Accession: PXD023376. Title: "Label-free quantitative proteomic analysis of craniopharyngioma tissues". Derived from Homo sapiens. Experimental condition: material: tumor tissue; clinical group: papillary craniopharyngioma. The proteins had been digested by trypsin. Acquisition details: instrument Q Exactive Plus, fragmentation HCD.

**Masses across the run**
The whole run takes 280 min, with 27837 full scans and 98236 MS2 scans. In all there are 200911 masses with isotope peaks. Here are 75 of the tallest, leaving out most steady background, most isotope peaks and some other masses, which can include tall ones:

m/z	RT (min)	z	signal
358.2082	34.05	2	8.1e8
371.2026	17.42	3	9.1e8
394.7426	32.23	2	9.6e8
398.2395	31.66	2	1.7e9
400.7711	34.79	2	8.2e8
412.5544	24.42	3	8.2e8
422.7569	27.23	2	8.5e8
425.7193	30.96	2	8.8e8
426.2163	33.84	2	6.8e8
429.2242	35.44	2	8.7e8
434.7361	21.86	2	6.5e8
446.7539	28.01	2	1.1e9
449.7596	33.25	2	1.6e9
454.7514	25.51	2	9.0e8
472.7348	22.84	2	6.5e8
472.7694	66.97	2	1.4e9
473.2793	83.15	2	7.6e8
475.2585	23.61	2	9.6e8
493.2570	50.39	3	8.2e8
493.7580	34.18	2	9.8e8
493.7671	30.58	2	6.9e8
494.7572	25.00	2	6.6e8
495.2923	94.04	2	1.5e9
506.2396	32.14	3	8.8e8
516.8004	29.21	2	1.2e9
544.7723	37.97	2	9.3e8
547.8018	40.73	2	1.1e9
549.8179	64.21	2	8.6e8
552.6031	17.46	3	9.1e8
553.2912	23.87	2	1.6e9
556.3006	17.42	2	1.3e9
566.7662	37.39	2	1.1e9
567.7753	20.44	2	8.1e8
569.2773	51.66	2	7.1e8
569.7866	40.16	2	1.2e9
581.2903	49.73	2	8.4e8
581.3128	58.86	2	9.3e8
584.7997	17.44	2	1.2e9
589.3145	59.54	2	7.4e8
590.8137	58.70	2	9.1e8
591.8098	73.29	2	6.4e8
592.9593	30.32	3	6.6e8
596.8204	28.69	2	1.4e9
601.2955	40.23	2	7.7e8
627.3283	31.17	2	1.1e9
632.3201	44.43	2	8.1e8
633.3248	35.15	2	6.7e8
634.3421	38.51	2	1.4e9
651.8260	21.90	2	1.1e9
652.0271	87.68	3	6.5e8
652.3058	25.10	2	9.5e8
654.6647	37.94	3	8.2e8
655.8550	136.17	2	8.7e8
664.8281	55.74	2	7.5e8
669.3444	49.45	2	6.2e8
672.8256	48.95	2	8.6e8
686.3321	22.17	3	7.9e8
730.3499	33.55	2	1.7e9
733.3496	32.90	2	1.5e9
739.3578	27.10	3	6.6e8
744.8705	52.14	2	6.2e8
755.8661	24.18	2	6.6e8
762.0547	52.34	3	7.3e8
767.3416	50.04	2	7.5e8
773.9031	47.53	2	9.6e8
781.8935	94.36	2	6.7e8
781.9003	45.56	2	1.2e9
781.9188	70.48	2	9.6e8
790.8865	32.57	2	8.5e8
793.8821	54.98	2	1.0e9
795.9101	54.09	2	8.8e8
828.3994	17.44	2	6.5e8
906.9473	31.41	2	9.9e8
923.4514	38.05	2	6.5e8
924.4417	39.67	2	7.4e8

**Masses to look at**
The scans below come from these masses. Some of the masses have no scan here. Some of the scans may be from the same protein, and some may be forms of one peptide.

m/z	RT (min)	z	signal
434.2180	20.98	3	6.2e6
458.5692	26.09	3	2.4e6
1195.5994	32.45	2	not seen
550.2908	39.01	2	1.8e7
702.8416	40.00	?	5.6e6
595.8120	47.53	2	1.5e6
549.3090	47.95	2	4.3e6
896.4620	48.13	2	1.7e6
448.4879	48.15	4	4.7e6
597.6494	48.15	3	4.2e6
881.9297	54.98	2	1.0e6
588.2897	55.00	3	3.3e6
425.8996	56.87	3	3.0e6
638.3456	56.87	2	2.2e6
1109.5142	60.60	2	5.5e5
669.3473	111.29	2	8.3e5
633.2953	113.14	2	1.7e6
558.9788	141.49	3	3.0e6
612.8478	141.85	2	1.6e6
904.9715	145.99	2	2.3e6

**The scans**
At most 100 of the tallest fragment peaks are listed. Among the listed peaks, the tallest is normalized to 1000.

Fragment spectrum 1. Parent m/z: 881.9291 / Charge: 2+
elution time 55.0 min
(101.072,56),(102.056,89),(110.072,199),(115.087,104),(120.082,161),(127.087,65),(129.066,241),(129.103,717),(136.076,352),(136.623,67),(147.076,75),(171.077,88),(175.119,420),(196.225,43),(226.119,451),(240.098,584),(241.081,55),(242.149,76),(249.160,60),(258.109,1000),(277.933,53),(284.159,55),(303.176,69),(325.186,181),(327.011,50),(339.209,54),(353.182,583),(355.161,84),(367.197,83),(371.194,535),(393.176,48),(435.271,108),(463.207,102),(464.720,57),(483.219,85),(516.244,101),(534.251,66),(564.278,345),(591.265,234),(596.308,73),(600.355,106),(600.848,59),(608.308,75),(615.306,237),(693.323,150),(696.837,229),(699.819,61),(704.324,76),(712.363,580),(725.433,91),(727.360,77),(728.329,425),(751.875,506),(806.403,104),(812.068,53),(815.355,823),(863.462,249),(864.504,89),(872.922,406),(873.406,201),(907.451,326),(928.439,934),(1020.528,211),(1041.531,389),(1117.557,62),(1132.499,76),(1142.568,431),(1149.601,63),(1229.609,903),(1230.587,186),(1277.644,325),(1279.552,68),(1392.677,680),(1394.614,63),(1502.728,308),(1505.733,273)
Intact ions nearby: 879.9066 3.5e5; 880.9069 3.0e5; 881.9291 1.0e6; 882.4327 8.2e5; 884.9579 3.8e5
Proposed peptides:
1) EQLYSTILSHQC[Carbamidomethyl]QR [almost certain]
Protein: G-protein-signaling modulator 3 (GPSM3, Q9Y4H4)
What each peak is:
- 101.072: imm. Q
- 102.056: a1
- 110.072: imm. H
- 136.076: imm. Y
- 175.119: y1
- 240.098: b2-18
- 241.081: b2-17
- 242.149: internal QL
- 258.109: b2
- 303.176: y2
- 353.182: b3-18
- 371.194: b3
- 463.207: y3
- 464.720: y7^2
- 516.244: b4-18
- 534.251: b4
- 591.265: y4
- 615.306: y10^2
- 696.837: y11^2
- 704.324: b6-18
- 728.329: y5
- 815.355: y6
- 872.922: precursor-18^2
- 873.406: precursor-17^2
- 928.439: y7
- 1041.531: y8
- 1142.568: y9
- 1229.609: y10
- 1392.677: y11
- 1505.733: y12

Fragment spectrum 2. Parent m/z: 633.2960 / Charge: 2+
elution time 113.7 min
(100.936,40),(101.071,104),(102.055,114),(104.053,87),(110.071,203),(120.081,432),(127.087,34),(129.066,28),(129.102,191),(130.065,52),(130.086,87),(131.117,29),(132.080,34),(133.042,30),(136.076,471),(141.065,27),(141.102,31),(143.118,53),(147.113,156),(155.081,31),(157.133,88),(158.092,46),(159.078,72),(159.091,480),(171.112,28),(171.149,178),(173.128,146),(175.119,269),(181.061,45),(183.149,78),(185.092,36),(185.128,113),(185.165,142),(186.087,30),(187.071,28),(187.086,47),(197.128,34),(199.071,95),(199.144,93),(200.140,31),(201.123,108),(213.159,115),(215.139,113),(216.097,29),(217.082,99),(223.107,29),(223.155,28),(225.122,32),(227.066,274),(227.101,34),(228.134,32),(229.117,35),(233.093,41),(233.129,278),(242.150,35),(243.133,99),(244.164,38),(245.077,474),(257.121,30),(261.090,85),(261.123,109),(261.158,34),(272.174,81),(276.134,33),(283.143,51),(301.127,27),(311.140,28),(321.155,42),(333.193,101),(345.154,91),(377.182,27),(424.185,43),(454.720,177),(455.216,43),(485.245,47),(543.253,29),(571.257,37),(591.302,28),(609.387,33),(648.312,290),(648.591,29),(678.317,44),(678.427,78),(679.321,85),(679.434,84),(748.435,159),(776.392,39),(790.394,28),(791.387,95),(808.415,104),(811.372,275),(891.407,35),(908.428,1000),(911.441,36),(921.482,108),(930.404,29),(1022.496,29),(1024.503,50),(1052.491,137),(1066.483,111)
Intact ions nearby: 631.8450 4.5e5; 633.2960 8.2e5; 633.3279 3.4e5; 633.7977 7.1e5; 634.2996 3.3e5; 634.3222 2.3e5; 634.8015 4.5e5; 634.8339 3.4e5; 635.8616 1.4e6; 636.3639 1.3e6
Proposed peptides:
1) EDIPYYFYR [almost certain]
Protein: Polyunsaturated fatty acid 5-lipoxygenase (ALOX5, P09917)
What each peak is:
- 102.055: a1
- 120.081: imm. F
- 136.076: imm. Y
- 158.092: y1-17
- 175.119: y1
- 217.082: a2
- 227.066: b2-18
- 245.077: b2
- 321.155: y2-17
- 424.185: internal PYY
- 454.720: y6^2
- 455.216: b4
- 485.245: y3
- 571.257: internal PYYF
- 648.312: y4
- 811.372: y5
- 891.407: y6-17
- 908.428: y6

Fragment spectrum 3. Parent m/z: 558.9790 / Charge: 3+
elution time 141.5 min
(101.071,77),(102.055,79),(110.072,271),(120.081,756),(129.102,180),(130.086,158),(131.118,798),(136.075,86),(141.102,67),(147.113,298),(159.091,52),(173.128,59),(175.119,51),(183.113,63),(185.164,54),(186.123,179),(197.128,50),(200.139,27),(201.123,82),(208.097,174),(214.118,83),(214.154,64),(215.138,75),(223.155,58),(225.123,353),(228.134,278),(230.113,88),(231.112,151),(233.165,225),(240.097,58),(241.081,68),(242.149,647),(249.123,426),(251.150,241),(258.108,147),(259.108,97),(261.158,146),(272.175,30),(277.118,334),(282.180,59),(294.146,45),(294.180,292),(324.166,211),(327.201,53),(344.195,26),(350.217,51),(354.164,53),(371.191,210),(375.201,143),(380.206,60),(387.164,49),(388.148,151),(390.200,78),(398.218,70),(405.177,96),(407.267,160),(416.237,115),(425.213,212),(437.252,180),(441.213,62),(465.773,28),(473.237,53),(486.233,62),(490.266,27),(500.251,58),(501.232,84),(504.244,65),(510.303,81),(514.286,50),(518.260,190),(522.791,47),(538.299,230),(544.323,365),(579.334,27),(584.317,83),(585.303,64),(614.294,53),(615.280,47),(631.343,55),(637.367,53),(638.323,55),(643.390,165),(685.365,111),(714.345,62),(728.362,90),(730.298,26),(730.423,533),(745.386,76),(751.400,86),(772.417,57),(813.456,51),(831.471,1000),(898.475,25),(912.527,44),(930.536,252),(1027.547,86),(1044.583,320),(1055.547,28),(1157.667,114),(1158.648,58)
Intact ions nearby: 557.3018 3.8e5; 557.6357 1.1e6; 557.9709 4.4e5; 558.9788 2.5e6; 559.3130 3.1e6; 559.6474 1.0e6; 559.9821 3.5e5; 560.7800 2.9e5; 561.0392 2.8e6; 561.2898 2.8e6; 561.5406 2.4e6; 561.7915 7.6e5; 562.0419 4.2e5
Proposed peptides:
1) LQEFLNVTSVHLFK [almost certain]
Protein: Coagulation factor XIII A chain (F13A1, P00488)
What each peak is:
- 101.071: imm. Q
- 102.055: imm. E
- 110.072: imm. H
- 120.081: imm. F
- 129.102: y1-18
- 130.086: y1-17
- 147.113: y1
- 173.128: internal VT-28
- 183.113: internal VT-18
- 186.123: internal NV-28
- 200.139: internal LN-28
- 201.123: internal VT
- 214.118: internal NV
- 214.154: a2
- 223.155: internal HL-28
- 225.123: b2-17
- 228.134: internal LN
- 230.113: internal QE-28
- 233.165: internal FL-28
- 240.097: internal QE-18
- 242.149: b2
- 249.123: internal EF-28
- 251.150: internal HL
- 258.108: internal QE
- 259.108: internal EF-18
- 261.158: internal FL
- 277.118: internal EF
- 294.180: y2
- 324.166: internal SVH
- 327.201: internal LNV
- 350.217: internal VHL
- 354.164: b3-17
- 371.191: b3
- 375.201: internal FLN
- 387.164: internal QEF-18
- 390.200: internal EFL
- 398.218: internal HLF
- 405.177: internal QEF
- 407.267: y3
- 416.237: y7^2
- 425.213: internal TSVH
- 437.252: internal SVHL
- 465.773: y8^2
- 490.266: a4
- 500.251: b4-18
- 501.232: b4-17
- 504.244: internal EFLN
- 514.286: y9-17^2
- 518.260: b4
- 522.791: y9^2
- 544.323: y4
- 579.334: y10^2
- 631.343: b5
- 643.390: y5
- 728.362: b6-17
- 730.423: y6
- 745.386: b6
- 772.417: y13-18^2
- 813.456: y7-18
- 831.471: y7
- 912.527: y8-18
- 930.536: y8
- 1027.547: y9-17
- 1044.583: y9
- 1157.667: y10

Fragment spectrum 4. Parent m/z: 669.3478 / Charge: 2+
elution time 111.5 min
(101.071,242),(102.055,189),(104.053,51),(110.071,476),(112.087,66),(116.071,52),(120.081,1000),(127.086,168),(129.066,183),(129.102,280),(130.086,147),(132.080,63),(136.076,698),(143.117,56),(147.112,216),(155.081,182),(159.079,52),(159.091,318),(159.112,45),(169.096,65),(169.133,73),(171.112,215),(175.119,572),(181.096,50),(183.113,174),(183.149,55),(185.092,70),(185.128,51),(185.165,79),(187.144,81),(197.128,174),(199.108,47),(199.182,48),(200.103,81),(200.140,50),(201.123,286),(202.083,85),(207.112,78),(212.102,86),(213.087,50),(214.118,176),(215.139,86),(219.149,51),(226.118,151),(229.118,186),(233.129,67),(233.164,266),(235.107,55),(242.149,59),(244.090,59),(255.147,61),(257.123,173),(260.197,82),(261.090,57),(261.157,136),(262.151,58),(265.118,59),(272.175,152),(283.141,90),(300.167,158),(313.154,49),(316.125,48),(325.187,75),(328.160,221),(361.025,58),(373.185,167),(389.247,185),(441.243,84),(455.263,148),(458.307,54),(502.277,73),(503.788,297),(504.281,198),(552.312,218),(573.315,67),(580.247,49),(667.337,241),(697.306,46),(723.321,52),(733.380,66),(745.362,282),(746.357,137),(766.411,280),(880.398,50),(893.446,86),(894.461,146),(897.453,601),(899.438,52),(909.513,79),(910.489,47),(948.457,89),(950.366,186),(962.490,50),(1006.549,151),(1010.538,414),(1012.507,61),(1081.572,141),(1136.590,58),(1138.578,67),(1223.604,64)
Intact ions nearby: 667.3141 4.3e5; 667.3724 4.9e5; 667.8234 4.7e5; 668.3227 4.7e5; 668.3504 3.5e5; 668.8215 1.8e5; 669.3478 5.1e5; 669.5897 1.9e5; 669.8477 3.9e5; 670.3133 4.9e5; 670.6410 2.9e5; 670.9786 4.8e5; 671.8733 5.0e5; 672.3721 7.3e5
Proposed peptides:
1) GAAGALMVYDITR [almost certain]
Protein: Ras-related protein Rab-14 (RAB14, P61106)
What each peak is:
- 101.071: a2
- 104.053: imm. M
- 112.087: imm. R-17
- 129.066: b2
- 136.076: imm. Y
- 175.119: y1
- 200.103: b3
- 242.149: internal GAL
- 257.123: b4
- 300.167: a5
- 328.160: b5
- 389.247: y3
- 441.243: b6
- 504.281: y4
- 667.337: y5
- 766.411: y6
- 897.453: y7
- 1010.538: y8
- 1081.572: y9
- 1138.578: y10

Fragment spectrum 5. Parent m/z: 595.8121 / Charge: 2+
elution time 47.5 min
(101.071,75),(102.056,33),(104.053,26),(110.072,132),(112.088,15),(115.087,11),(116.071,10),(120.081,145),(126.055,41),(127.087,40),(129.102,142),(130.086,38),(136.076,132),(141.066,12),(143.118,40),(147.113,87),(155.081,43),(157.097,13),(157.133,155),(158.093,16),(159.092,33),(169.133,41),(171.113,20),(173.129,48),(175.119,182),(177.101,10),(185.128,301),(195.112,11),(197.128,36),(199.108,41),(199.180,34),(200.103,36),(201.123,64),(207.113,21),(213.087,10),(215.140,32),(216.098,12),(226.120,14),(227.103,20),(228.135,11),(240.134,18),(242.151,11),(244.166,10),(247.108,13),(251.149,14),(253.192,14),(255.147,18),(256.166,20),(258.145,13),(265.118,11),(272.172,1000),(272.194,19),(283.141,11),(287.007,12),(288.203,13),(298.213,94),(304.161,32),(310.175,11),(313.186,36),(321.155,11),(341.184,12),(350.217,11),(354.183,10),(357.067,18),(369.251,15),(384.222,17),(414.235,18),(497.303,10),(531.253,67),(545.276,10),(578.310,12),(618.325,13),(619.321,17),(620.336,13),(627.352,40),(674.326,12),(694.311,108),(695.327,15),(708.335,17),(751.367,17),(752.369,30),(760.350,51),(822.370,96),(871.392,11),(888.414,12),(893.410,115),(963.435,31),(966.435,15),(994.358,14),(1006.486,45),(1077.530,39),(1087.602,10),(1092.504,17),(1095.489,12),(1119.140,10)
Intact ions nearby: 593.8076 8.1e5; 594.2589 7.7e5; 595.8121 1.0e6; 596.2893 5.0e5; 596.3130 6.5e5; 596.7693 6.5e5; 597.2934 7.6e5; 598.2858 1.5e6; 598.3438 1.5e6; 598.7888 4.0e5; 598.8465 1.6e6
Proposed peptides:
1) IALAQYSGDPR [almost certain]
Protein: Collagen alpha-1(XII) chain (COL12A1, Q99715)
What each peak is:
- 101.071: imm. Q
- 112.088: imm. R-17
- 136.076: imm. Y
- 157.133: a2
- 158.093: y1-17
- 175.119: y1
- 185.128: b2
- 200.103: internal AQ
- 213.087: internal DP
- 255.147: y2-17
- 256.166: internal ALA
- 272.172: y2
- 298.213: b3
- 313.186: internal LAQ
- 369.251: b4
- 384.222: internal ALAQ
- 497.303: b5
- 531.253: y5
- 694.311: y6
- 822.370: y7
- 893.410: y8
- 1006.486: y9
- 1077.530: y10

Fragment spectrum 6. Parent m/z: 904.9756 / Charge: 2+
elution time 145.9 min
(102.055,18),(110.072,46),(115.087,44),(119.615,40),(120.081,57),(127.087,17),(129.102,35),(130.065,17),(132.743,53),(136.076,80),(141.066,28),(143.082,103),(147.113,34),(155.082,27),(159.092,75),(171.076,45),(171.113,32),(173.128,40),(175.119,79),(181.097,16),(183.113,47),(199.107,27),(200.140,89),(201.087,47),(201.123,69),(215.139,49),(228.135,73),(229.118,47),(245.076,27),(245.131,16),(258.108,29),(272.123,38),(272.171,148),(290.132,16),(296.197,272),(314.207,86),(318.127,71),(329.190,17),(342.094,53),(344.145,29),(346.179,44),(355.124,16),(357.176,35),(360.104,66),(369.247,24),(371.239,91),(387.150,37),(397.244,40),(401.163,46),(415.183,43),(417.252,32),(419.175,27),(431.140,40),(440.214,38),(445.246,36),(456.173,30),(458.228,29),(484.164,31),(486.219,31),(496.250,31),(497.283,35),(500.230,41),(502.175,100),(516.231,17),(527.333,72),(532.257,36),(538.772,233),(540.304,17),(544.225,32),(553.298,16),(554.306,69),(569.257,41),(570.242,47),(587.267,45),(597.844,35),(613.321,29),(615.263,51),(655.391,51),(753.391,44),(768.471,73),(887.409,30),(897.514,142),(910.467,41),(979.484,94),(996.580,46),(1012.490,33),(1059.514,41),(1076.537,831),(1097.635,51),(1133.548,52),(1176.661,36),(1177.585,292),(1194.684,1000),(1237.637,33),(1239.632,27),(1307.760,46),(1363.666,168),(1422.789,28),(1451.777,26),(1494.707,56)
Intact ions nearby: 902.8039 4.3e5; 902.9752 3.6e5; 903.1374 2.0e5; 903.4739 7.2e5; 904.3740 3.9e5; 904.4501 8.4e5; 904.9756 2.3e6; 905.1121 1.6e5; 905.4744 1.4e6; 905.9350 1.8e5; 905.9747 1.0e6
Proposed peptides:
1) AAEDDLPTVELQGVVPR [almost certain]
Protein: Coagulation factor XIII A chain (F13A1, P00488)
What each peak is:
- 102.055: imm. E
- 115.087: a2
- 143.082: b2
- 175.119: y1
- 272.123: b3
- 272.171: y2
- 296.197: internal VVP
- 342.094: internal EDD-18
- 344.145: internal DDL
- 360.104: internal EDD
- 371.239: y3
- 387.150: b4
- 431.140: internal AEDD
- 484.164: b5-18
- 502.175: b5
- 527.333: y5
- 540.304: internal PTVEL
- 587.267: a6
- 597.844: y11^2
- 615.263: b6
- 655.391: y6
- 768.471: y7
- 897.514: y8
- 996.580: y9
- 1097.635: y10
- 1176.661: y11-18
- 1194.684: y11
- 1307.760: y12
- 1422.789: y13

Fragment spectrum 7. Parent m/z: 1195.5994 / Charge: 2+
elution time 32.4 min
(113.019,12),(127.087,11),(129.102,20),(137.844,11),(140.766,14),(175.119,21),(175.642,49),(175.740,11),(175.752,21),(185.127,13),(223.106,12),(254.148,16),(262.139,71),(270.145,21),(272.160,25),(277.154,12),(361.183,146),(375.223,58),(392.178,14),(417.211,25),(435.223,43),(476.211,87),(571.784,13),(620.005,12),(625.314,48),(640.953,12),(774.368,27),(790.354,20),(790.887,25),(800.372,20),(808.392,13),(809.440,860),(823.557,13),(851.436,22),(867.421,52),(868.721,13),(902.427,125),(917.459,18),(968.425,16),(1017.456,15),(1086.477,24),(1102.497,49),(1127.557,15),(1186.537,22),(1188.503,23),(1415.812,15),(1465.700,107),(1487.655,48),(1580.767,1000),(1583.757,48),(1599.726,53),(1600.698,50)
Proposed peptides:
1) KAWEAWPVASFRHPQWTHR [less likely]
What each peak is:
- 175.119: y1
- 851.436: b7-18

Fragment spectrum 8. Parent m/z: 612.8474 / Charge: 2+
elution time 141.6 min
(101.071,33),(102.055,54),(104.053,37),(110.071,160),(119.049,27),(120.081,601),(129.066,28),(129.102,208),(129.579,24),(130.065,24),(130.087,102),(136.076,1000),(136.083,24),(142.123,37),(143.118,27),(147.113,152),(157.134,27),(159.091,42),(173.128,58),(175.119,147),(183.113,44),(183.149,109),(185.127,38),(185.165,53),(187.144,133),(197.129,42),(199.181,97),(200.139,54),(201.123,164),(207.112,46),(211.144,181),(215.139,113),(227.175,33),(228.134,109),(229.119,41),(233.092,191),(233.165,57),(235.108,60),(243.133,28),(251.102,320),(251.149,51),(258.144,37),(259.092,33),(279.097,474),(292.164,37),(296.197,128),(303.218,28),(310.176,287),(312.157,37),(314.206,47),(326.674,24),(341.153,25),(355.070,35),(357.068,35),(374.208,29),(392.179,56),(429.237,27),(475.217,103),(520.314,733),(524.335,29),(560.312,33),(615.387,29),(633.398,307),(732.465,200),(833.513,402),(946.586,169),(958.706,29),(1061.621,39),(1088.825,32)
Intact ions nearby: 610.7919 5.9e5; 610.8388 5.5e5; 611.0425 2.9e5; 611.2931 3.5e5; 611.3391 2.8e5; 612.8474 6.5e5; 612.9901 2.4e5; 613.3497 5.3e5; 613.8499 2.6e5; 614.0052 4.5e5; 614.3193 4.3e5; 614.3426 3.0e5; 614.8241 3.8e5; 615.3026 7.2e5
Proposed peptides:
1) YDITVLPIYK [almost certain]
Protein: Collagen alpha-1(XII) chain (COL12A1, Q99715)
What each peak is:
- 129.102: y1-18
- 130.087: y1-17
- 136.076: imm. Y
- 147.113: y1
- 173.128: internal TV-28
- 183.113: internal TV-18
- 183.149: internal LP-28
- 187.144: internal IT-28
- 197.129: internal IT-18
- 201.123: internal TV
- 211.144: internal LP
- 215.139: internal IT
- 229.119: internal DI
- 251.102: a2
- 279.097: b2
- 292.164: y2-18
- 296.197: internal ITV-18
- 310.176: y2
- 314.206: internal ITV
- 374.208: internal PIY
- 392.179: b3
- 429.237: internal DITV
- 475.217: b4-18
- 520.314: y4
- 633.398: y5
- 732.465: y6
- 833.513: y7
- 1061.621: y9

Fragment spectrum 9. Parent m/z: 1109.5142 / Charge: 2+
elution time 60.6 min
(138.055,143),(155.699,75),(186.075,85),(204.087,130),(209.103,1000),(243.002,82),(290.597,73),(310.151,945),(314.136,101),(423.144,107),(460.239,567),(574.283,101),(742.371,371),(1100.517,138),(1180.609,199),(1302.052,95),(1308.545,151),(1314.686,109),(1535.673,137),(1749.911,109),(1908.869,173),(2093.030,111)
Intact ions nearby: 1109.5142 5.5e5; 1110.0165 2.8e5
Proposed peptides:
1) AHTPYINIYNC[Carbamidomethyl]EPANPSEK [highly likely]
Protein: B-lymphocyte antigen CD20 (MS4A1, P11836)
What each peak is:
- 209.103: b2
- 310.151: b3
- 314.136: internal PSE
- 460.239: y4
- 574.283: y5
- 742.371: y7
- 1100.517: precursor-18^2
- 1308.545: y11
- 1535.673: y13
- 1908.869: y16

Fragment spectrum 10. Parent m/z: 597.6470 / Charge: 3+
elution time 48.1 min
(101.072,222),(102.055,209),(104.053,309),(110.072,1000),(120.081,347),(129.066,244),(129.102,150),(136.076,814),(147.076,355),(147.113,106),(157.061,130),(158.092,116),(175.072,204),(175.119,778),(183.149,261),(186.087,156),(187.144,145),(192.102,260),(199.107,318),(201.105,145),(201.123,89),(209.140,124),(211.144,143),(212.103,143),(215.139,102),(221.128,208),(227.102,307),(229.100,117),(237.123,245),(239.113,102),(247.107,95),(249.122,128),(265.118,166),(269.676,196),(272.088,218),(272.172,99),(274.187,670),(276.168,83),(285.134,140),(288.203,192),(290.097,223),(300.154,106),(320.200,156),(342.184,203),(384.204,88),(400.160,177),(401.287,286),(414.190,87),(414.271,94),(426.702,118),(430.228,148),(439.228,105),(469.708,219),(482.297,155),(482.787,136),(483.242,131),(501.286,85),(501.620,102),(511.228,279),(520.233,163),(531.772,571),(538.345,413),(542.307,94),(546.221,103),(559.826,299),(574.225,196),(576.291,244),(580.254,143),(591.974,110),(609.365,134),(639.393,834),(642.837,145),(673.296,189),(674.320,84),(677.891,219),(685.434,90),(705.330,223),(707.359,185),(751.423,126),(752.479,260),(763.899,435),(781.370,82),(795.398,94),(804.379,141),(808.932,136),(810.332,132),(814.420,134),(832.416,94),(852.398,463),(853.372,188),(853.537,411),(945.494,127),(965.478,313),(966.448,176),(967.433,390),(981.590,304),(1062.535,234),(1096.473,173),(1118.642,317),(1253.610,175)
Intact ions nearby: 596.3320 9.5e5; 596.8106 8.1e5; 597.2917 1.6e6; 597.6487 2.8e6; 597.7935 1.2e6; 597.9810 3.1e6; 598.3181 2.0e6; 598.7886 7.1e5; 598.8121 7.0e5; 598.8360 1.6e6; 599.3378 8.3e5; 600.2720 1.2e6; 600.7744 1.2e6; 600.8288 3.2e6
Proposed peptides:
1) SSDFHVHQTITHLLR [almost certain]
Protein: Polyunsaturated fatty acid 5-lipoxygenase (ALOX5, P09917)
What each peak is:
- 101.072: imm. Q
- 110.072: imm. H
- 120.081: imm. F
- 147.076: a2
- 157.061: b2-18
- 158.092: y1-17
- 175.072: b2
- 175.119: y1
- 187.144: internal TI-28
- 215.139: internal TI
- 239.113: internal TH
- 269.676: y4^2
- 272.088: b3-18
- 285.134: internal FH
- 288.203: y2
- 290.097: b3
- 320.200: y5^2
- 384.204: internal FHV
- 400.160: internal DFH
- 401.287: y3
- 469.708: b8^2
- 482.787: y8-17^2
- 501.286: y12^3
- 501.620: y12^3 13C
- 511.228: b9-18^2
- 520.233: b9^2
- 538.345: y4
- 559.826: y9^2
- 574.225: b5
- 591.974: precursor-17^3
- 609.365: y10^2
- 639.393: y5
- 673.296: b6
- 677.891: y11^2
- 751.423: y12^2
- 752.479: y6
- 808.932: y13^2
- 981.590: y8
- 1118.642: y9

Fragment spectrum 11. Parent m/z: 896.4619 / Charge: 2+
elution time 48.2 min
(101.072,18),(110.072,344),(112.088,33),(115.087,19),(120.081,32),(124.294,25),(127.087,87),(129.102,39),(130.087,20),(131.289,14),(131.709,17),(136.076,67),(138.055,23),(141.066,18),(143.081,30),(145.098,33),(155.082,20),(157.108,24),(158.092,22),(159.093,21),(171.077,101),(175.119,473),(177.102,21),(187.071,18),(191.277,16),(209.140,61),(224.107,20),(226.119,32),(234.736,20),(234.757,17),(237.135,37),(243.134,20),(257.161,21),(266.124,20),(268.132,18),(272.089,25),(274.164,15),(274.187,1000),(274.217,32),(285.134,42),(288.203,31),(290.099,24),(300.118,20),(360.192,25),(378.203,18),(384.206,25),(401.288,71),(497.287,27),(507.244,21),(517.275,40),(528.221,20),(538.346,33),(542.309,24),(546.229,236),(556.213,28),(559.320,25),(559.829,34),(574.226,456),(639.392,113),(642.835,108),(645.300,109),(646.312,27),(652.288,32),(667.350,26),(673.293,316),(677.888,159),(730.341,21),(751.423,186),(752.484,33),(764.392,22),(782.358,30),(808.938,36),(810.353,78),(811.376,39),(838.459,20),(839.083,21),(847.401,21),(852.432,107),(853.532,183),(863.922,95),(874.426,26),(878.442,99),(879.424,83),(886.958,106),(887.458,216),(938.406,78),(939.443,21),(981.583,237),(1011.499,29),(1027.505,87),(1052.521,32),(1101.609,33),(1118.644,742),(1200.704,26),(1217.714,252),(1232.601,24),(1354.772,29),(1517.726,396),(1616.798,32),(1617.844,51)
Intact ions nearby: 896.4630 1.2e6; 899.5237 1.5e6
Proposed peptides:
1) SSDFHVHQTITHLLR via the M+1 peak [highly likely]
Protein: Polyunsaturated fatty acid 5-lipoxygenase (ALOX5, P09917)
What each peak is:
- 101.072: imm. Q
- 110.072: imm. H
- 112.088: imm. R-17
- 120.081: imm. F
- 157.108: y1-18
- 158.092: y1-17
- 175.119: y1
- 209.140: internal HV-28
- 237.135: internal HV
- 266.124: internal HQ
- 272.089: b3-18
- 285.134: internal FH
- 288.203: y2
- 290.099: b3
- 384.206: internal FHV
- 401.288: y3
- 538.346: y4
- 546.229: a5
- 556.213: b5-18
- 559.829: y9^2
- 574.226: b5
- 639.392: y5
- 645.300: a6
- 673.293: b6
- 677.888: y11^2
- 751.423: y12^2
- 752.484: y6
- 782.358: a7
- 808.938: y13^2
- 810.353: b7
- 853.532: y7
- 886.958: precursor-18^2
- 887.458: precursor-17^2
- 938.406: b8
- 981.583: y8
- 1101.609: y9-17
- 1118.644: y9
- 1217.714: y10
- 1354.772: y11

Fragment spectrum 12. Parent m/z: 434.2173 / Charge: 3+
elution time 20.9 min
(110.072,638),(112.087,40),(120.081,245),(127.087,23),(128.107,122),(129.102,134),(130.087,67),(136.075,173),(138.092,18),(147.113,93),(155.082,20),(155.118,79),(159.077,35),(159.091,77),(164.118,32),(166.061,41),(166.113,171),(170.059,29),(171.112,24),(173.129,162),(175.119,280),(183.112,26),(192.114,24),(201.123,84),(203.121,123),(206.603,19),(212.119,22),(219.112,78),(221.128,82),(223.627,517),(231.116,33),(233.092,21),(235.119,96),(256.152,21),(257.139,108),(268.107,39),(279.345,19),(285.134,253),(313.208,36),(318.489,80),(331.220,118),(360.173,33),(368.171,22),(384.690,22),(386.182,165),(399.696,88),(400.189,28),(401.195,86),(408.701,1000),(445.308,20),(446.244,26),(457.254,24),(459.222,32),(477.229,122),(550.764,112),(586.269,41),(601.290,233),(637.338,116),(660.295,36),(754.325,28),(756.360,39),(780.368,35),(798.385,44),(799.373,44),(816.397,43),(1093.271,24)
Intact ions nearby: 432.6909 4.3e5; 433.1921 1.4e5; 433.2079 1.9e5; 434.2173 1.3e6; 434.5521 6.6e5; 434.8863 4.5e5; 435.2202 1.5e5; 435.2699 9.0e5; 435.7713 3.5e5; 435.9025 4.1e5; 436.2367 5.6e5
Proposed peptides:
1) VTFHPTGDDRR [almost certain]
Protein: Collagen alpha-1(XII) chain (COL12A1, Q99715)
What each peak is:
- 110.072: imm. H
- 112.087: imm. R-17
- 120.081: imm. F
- 159.077: internal TG
- 166.113: y2^2
- 173.129: a2
- 175.119: y1
- 183.112: b2-18
- 201.123: b2
- 223.627: y3^2
- 235.119: internal HP
- 257.139: internal FH-28
- 285.134: internal FH
- 313.208: y2-18
- 318.489: y8^3
- 331.220: y2
- 360.173: y6^2
- 368.171: internal TFH-18
- 386.182: internal TFH
- 399.696: y7-18^2
- 400.189: y7-17^2
- 401.195: y10^3
- 408.701: y7^2
- 446.244: y3
- 477.229: y8^2
- 550.764: y9^2
- 601.290: y10^2
- 798.385: y7-18
- 799.373: y7-17
- 816.397: y7

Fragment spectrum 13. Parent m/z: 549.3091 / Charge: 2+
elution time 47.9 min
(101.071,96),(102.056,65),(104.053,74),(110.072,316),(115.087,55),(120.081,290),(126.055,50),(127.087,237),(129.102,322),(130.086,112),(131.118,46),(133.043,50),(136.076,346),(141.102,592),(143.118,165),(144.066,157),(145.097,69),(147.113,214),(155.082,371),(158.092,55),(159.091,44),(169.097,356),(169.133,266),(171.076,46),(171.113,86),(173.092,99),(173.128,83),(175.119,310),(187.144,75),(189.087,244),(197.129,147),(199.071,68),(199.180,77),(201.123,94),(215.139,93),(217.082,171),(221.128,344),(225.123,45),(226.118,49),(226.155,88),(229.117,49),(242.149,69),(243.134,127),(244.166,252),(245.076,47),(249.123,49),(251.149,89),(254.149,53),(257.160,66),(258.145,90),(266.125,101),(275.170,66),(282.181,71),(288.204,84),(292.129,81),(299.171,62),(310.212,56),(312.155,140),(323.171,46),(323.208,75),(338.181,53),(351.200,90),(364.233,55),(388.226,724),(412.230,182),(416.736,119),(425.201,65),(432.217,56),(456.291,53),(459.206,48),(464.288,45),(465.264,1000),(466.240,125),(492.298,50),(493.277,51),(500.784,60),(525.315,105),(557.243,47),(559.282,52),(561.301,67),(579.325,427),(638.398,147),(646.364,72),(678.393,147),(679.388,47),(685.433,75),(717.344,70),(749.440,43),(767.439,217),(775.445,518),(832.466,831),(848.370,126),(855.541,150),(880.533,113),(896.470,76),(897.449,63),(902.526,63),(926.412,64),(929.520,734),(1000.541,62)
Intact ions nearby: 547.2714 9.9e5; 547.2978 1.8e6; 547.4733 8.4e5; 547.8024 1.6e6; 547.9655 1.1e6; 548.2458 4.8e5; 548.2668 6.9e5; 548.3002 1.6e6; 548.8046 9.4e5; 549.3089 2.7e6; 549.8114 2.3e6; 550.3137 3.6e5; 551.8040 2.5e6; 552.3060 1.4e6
Proposed peptides:
1) PAPGPVLQYR [almost certain]
Protein: Collagen alpha-1(XII) chain (COL12A1, Q99715)
What each peak is:
- 101.071: imm. Q
- 127.087: internal PG-28
- 136.076: imm. Y
- 141.102: a2
- 155.082: internal PG
- 158.092: y1-17
- 169.097: b2
- 169.133: internal PV-28
- 175.119: y1
- 197.129: internal PV
- 226.118: internal APG
- 242.149: internal LQ
- 254.149: internal GPV
- 292.129: internal QY
- 310.212: internal PVL
- 323.171: b4
- 338.181: y2
- 351.200: internal PGPV
- 388.226: y6^2
- 416.736: y7^2
- 464.288: internal PGPVL
- 465.264: y8^2
- 466.240: y3
- 500.784: y9^2
- 579.325: y4
- 678.393: y5
- 775.445: y6
- 832.466: y7
- 929.520: y8

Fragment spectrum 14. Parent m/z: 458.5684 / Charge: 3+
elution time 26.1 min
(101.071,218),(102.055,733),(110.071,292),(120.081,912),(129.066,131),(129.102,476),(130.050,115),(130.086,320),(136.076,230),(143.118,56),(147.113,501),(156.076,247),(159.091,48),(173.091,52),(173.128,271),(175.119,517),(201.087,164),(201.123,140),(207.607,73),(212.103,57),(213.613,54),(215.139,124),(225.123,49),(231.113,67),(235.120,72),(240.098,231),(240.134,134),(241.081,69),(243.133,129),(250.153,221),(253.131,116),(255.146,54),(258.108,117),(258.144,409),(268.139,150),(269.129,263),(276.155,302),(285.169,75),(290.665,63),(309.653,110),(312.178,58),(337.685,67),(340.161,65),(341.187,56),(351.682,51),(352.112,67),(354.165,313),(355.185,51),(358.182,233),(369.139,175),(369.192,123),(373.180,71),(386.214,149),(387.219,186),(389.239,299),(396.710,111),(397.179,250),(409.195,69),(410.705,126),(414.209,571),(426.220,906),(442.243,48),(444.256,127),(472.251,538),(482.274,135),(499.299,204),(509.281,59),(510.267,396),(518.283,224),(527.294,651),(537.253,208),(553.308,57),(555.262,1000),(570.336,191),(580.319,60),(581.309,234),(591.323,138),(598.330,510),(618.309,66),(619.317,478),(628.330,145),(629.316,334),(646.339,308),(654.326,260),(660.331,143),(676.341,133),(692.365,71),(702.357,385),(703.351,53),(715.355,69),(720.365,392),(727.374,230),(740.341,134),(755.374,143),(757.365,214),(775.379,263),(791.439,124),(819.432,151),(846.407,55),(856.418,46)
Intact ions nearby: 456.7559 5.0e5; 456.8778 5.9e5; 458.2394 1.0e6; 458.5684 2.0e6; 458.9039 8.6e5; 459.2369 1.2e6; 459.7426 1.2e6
Proposed peptides:
1) RESVFTVEGGHR [almost certain]
Protein: Prohibitin-2 (PHB2, Q99623)
What each peak is:
- 102.055: imm. E
- 110.071: imm. H
- 120.081: imm. F
- 175.119: y1
- 213.613: y4^2
- 268.139: b2-18
- 312.178: y2
- 351.682: b6-18^2
- 373.180: b3
- 409.195: y4-17
- 426.220: y4
- 444.256: a4
- 472.251: b4
- 537.253: y5-18
- 555.262: y5
- 591.323: a5
- 619.317: b5
- 654.326: y6
- 702.357: b6-18
- 720.365: b6
- 755.374: y7
- 791.439: a7
- 819.432: b7

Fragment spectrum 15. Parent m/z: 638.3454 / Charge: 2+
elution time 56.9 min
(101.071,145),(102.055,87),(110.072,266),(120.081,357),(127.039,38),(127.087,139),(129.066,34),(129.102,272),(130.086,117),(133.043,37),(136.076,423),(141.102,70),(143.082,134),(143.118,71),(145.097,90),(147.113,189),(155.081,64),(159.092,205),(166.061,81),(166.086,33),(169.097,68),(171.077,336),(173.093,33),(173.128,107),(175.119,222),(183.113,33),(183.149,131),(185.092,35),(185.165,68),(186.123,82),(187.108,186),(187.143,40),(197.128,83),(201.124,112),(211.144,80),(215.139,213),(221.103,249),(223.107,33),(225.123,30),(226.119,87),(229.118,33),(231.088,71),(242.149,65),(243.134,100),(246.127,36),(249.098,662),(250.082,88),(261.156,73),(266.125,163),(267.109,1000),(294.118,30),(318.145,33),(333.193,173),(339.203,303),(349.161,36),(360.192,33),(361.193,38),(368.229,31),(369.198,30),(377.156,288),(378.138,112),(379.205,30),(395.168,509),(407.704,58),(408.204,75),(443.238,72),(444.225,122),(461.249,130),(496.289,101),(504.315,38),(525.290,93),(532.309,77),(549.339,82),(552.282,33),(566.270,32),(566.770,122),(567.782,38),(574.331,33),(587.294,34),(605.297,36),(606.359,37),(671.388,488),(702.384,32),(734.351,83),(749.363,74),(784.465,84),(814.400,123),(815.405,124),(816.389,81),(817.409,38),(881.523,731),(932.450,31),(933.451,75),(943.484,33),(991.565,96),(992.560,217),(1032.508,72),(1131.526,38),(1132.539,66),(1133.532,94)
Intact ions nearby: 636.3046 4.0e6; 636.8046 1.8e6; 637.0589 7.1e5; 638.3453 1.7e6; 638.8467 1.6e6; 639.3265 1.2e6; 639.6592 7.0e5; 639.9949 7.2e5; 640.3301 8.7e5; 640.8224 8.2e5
Proposed peptides:
1) EHQPLPIQWK [almost certain]
Protein: T-cell surface glycoprotein CD5 (CD5, P06127)
What each peak is:
- 101.071: imm. Q
- 102.055: a1
- 110.072: imm. H
- 129.102: y1-18
- 130.086: y1-17
- 147.113: y1
- 159.092: imm. W
- 183.149: internal PL-28
- 211.144: internal PL
- 226.119: internal QP
- 242.149: internal IQ
- 249.098: b2-18
- 266.125: internal HQ
- 267.109: b2
- 333.193: y2
- 339.203: internal QPL
- 377.156: b3-18
- 378.138: b3-17
- 395.168: b3
- 443.238: y3-18
- 444.225: y3-17
- 461.249: y3
- 549.339: internal PLPIQ
- 574.331: y4
- 587.294: b5-18
- 605.297: b5
- 671.388: y5
- 784.465: y6
- 881.523: y7
- 943.484: b8
- 992.560: y8-17

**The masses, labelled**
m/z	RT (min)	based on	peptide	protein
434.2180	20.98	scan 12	VTFHPTGDDRR	COL12A1
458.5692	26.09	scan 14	RESVFTVEGGHR	PHB2
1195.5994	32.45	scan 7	KAWEAWPVASFRHPQWTHR (only a guess)	-
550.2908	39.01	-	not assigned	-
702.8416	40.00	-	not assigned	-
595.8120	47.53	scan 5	IALAQYSGDPR	COL12A1
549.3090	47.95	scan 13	PAPGPVLQYR	COL12A1
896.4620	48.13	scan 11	SSDFHVHQTITHLLR via the M+1 peak	ALOX5
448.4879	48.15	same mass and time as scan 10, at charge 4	SSDFHVHQTITHLLR	ALOX5
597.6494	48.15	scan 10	SSDFHVHQTITHLLR	ALOX5
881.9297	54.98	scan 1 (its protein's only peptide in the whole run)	EQLYSTILSHQC[Carbamidomethyl]QR	GPSM3 (rests on one peptide)
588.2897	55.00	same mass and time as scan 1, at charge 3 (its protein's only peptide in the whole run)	EQLYSTILSHQC[Carbamidomethyl]QR	GPSM3 (rests on one peptide)
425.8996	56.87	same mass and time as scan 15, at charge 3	EHQPLPIQWK	CD5
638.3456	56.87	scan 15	EHQPLPIQWK	CD5
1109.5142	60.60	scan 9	AHTPYINIYNC[Carbamidomethyl]EPANPSEK	MS4A1
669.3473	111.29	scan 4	GAAGALMVYDITR	RAB14
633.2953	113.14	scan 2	EDIPYYFYR	ALOX5
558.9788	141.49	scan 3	LQEFLNVTSVHLFK	F13A1
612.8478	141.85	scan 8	YDITVLPIYK	COL12A1
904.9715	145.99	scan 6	AAEDDLPTVELQGVVPR	F13A1

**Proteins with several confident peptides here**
- Scans 2, 10 and 11: 2 peptides of Polyunsaturated fatty acid 5-lipoxygenase (ALOX5, P09917). These scans cover residues 357-371 and 464-472 of its 674 residues.
- Scans 3 and 6: 2 peptides of Coagulation factor XIII A chain (F13A1, P00488). These scans cover residues 22-38 and 42-55 of its 732 residues.
- Scans 5, 8, 12 and 13: 4 peptides of Collagen alpha-1(XII) chain (COL12A1, Q99715). These scans cover residues 1061-1070, 1119-1129, 1238-1248 and 1956-1965 of its 3063 residues.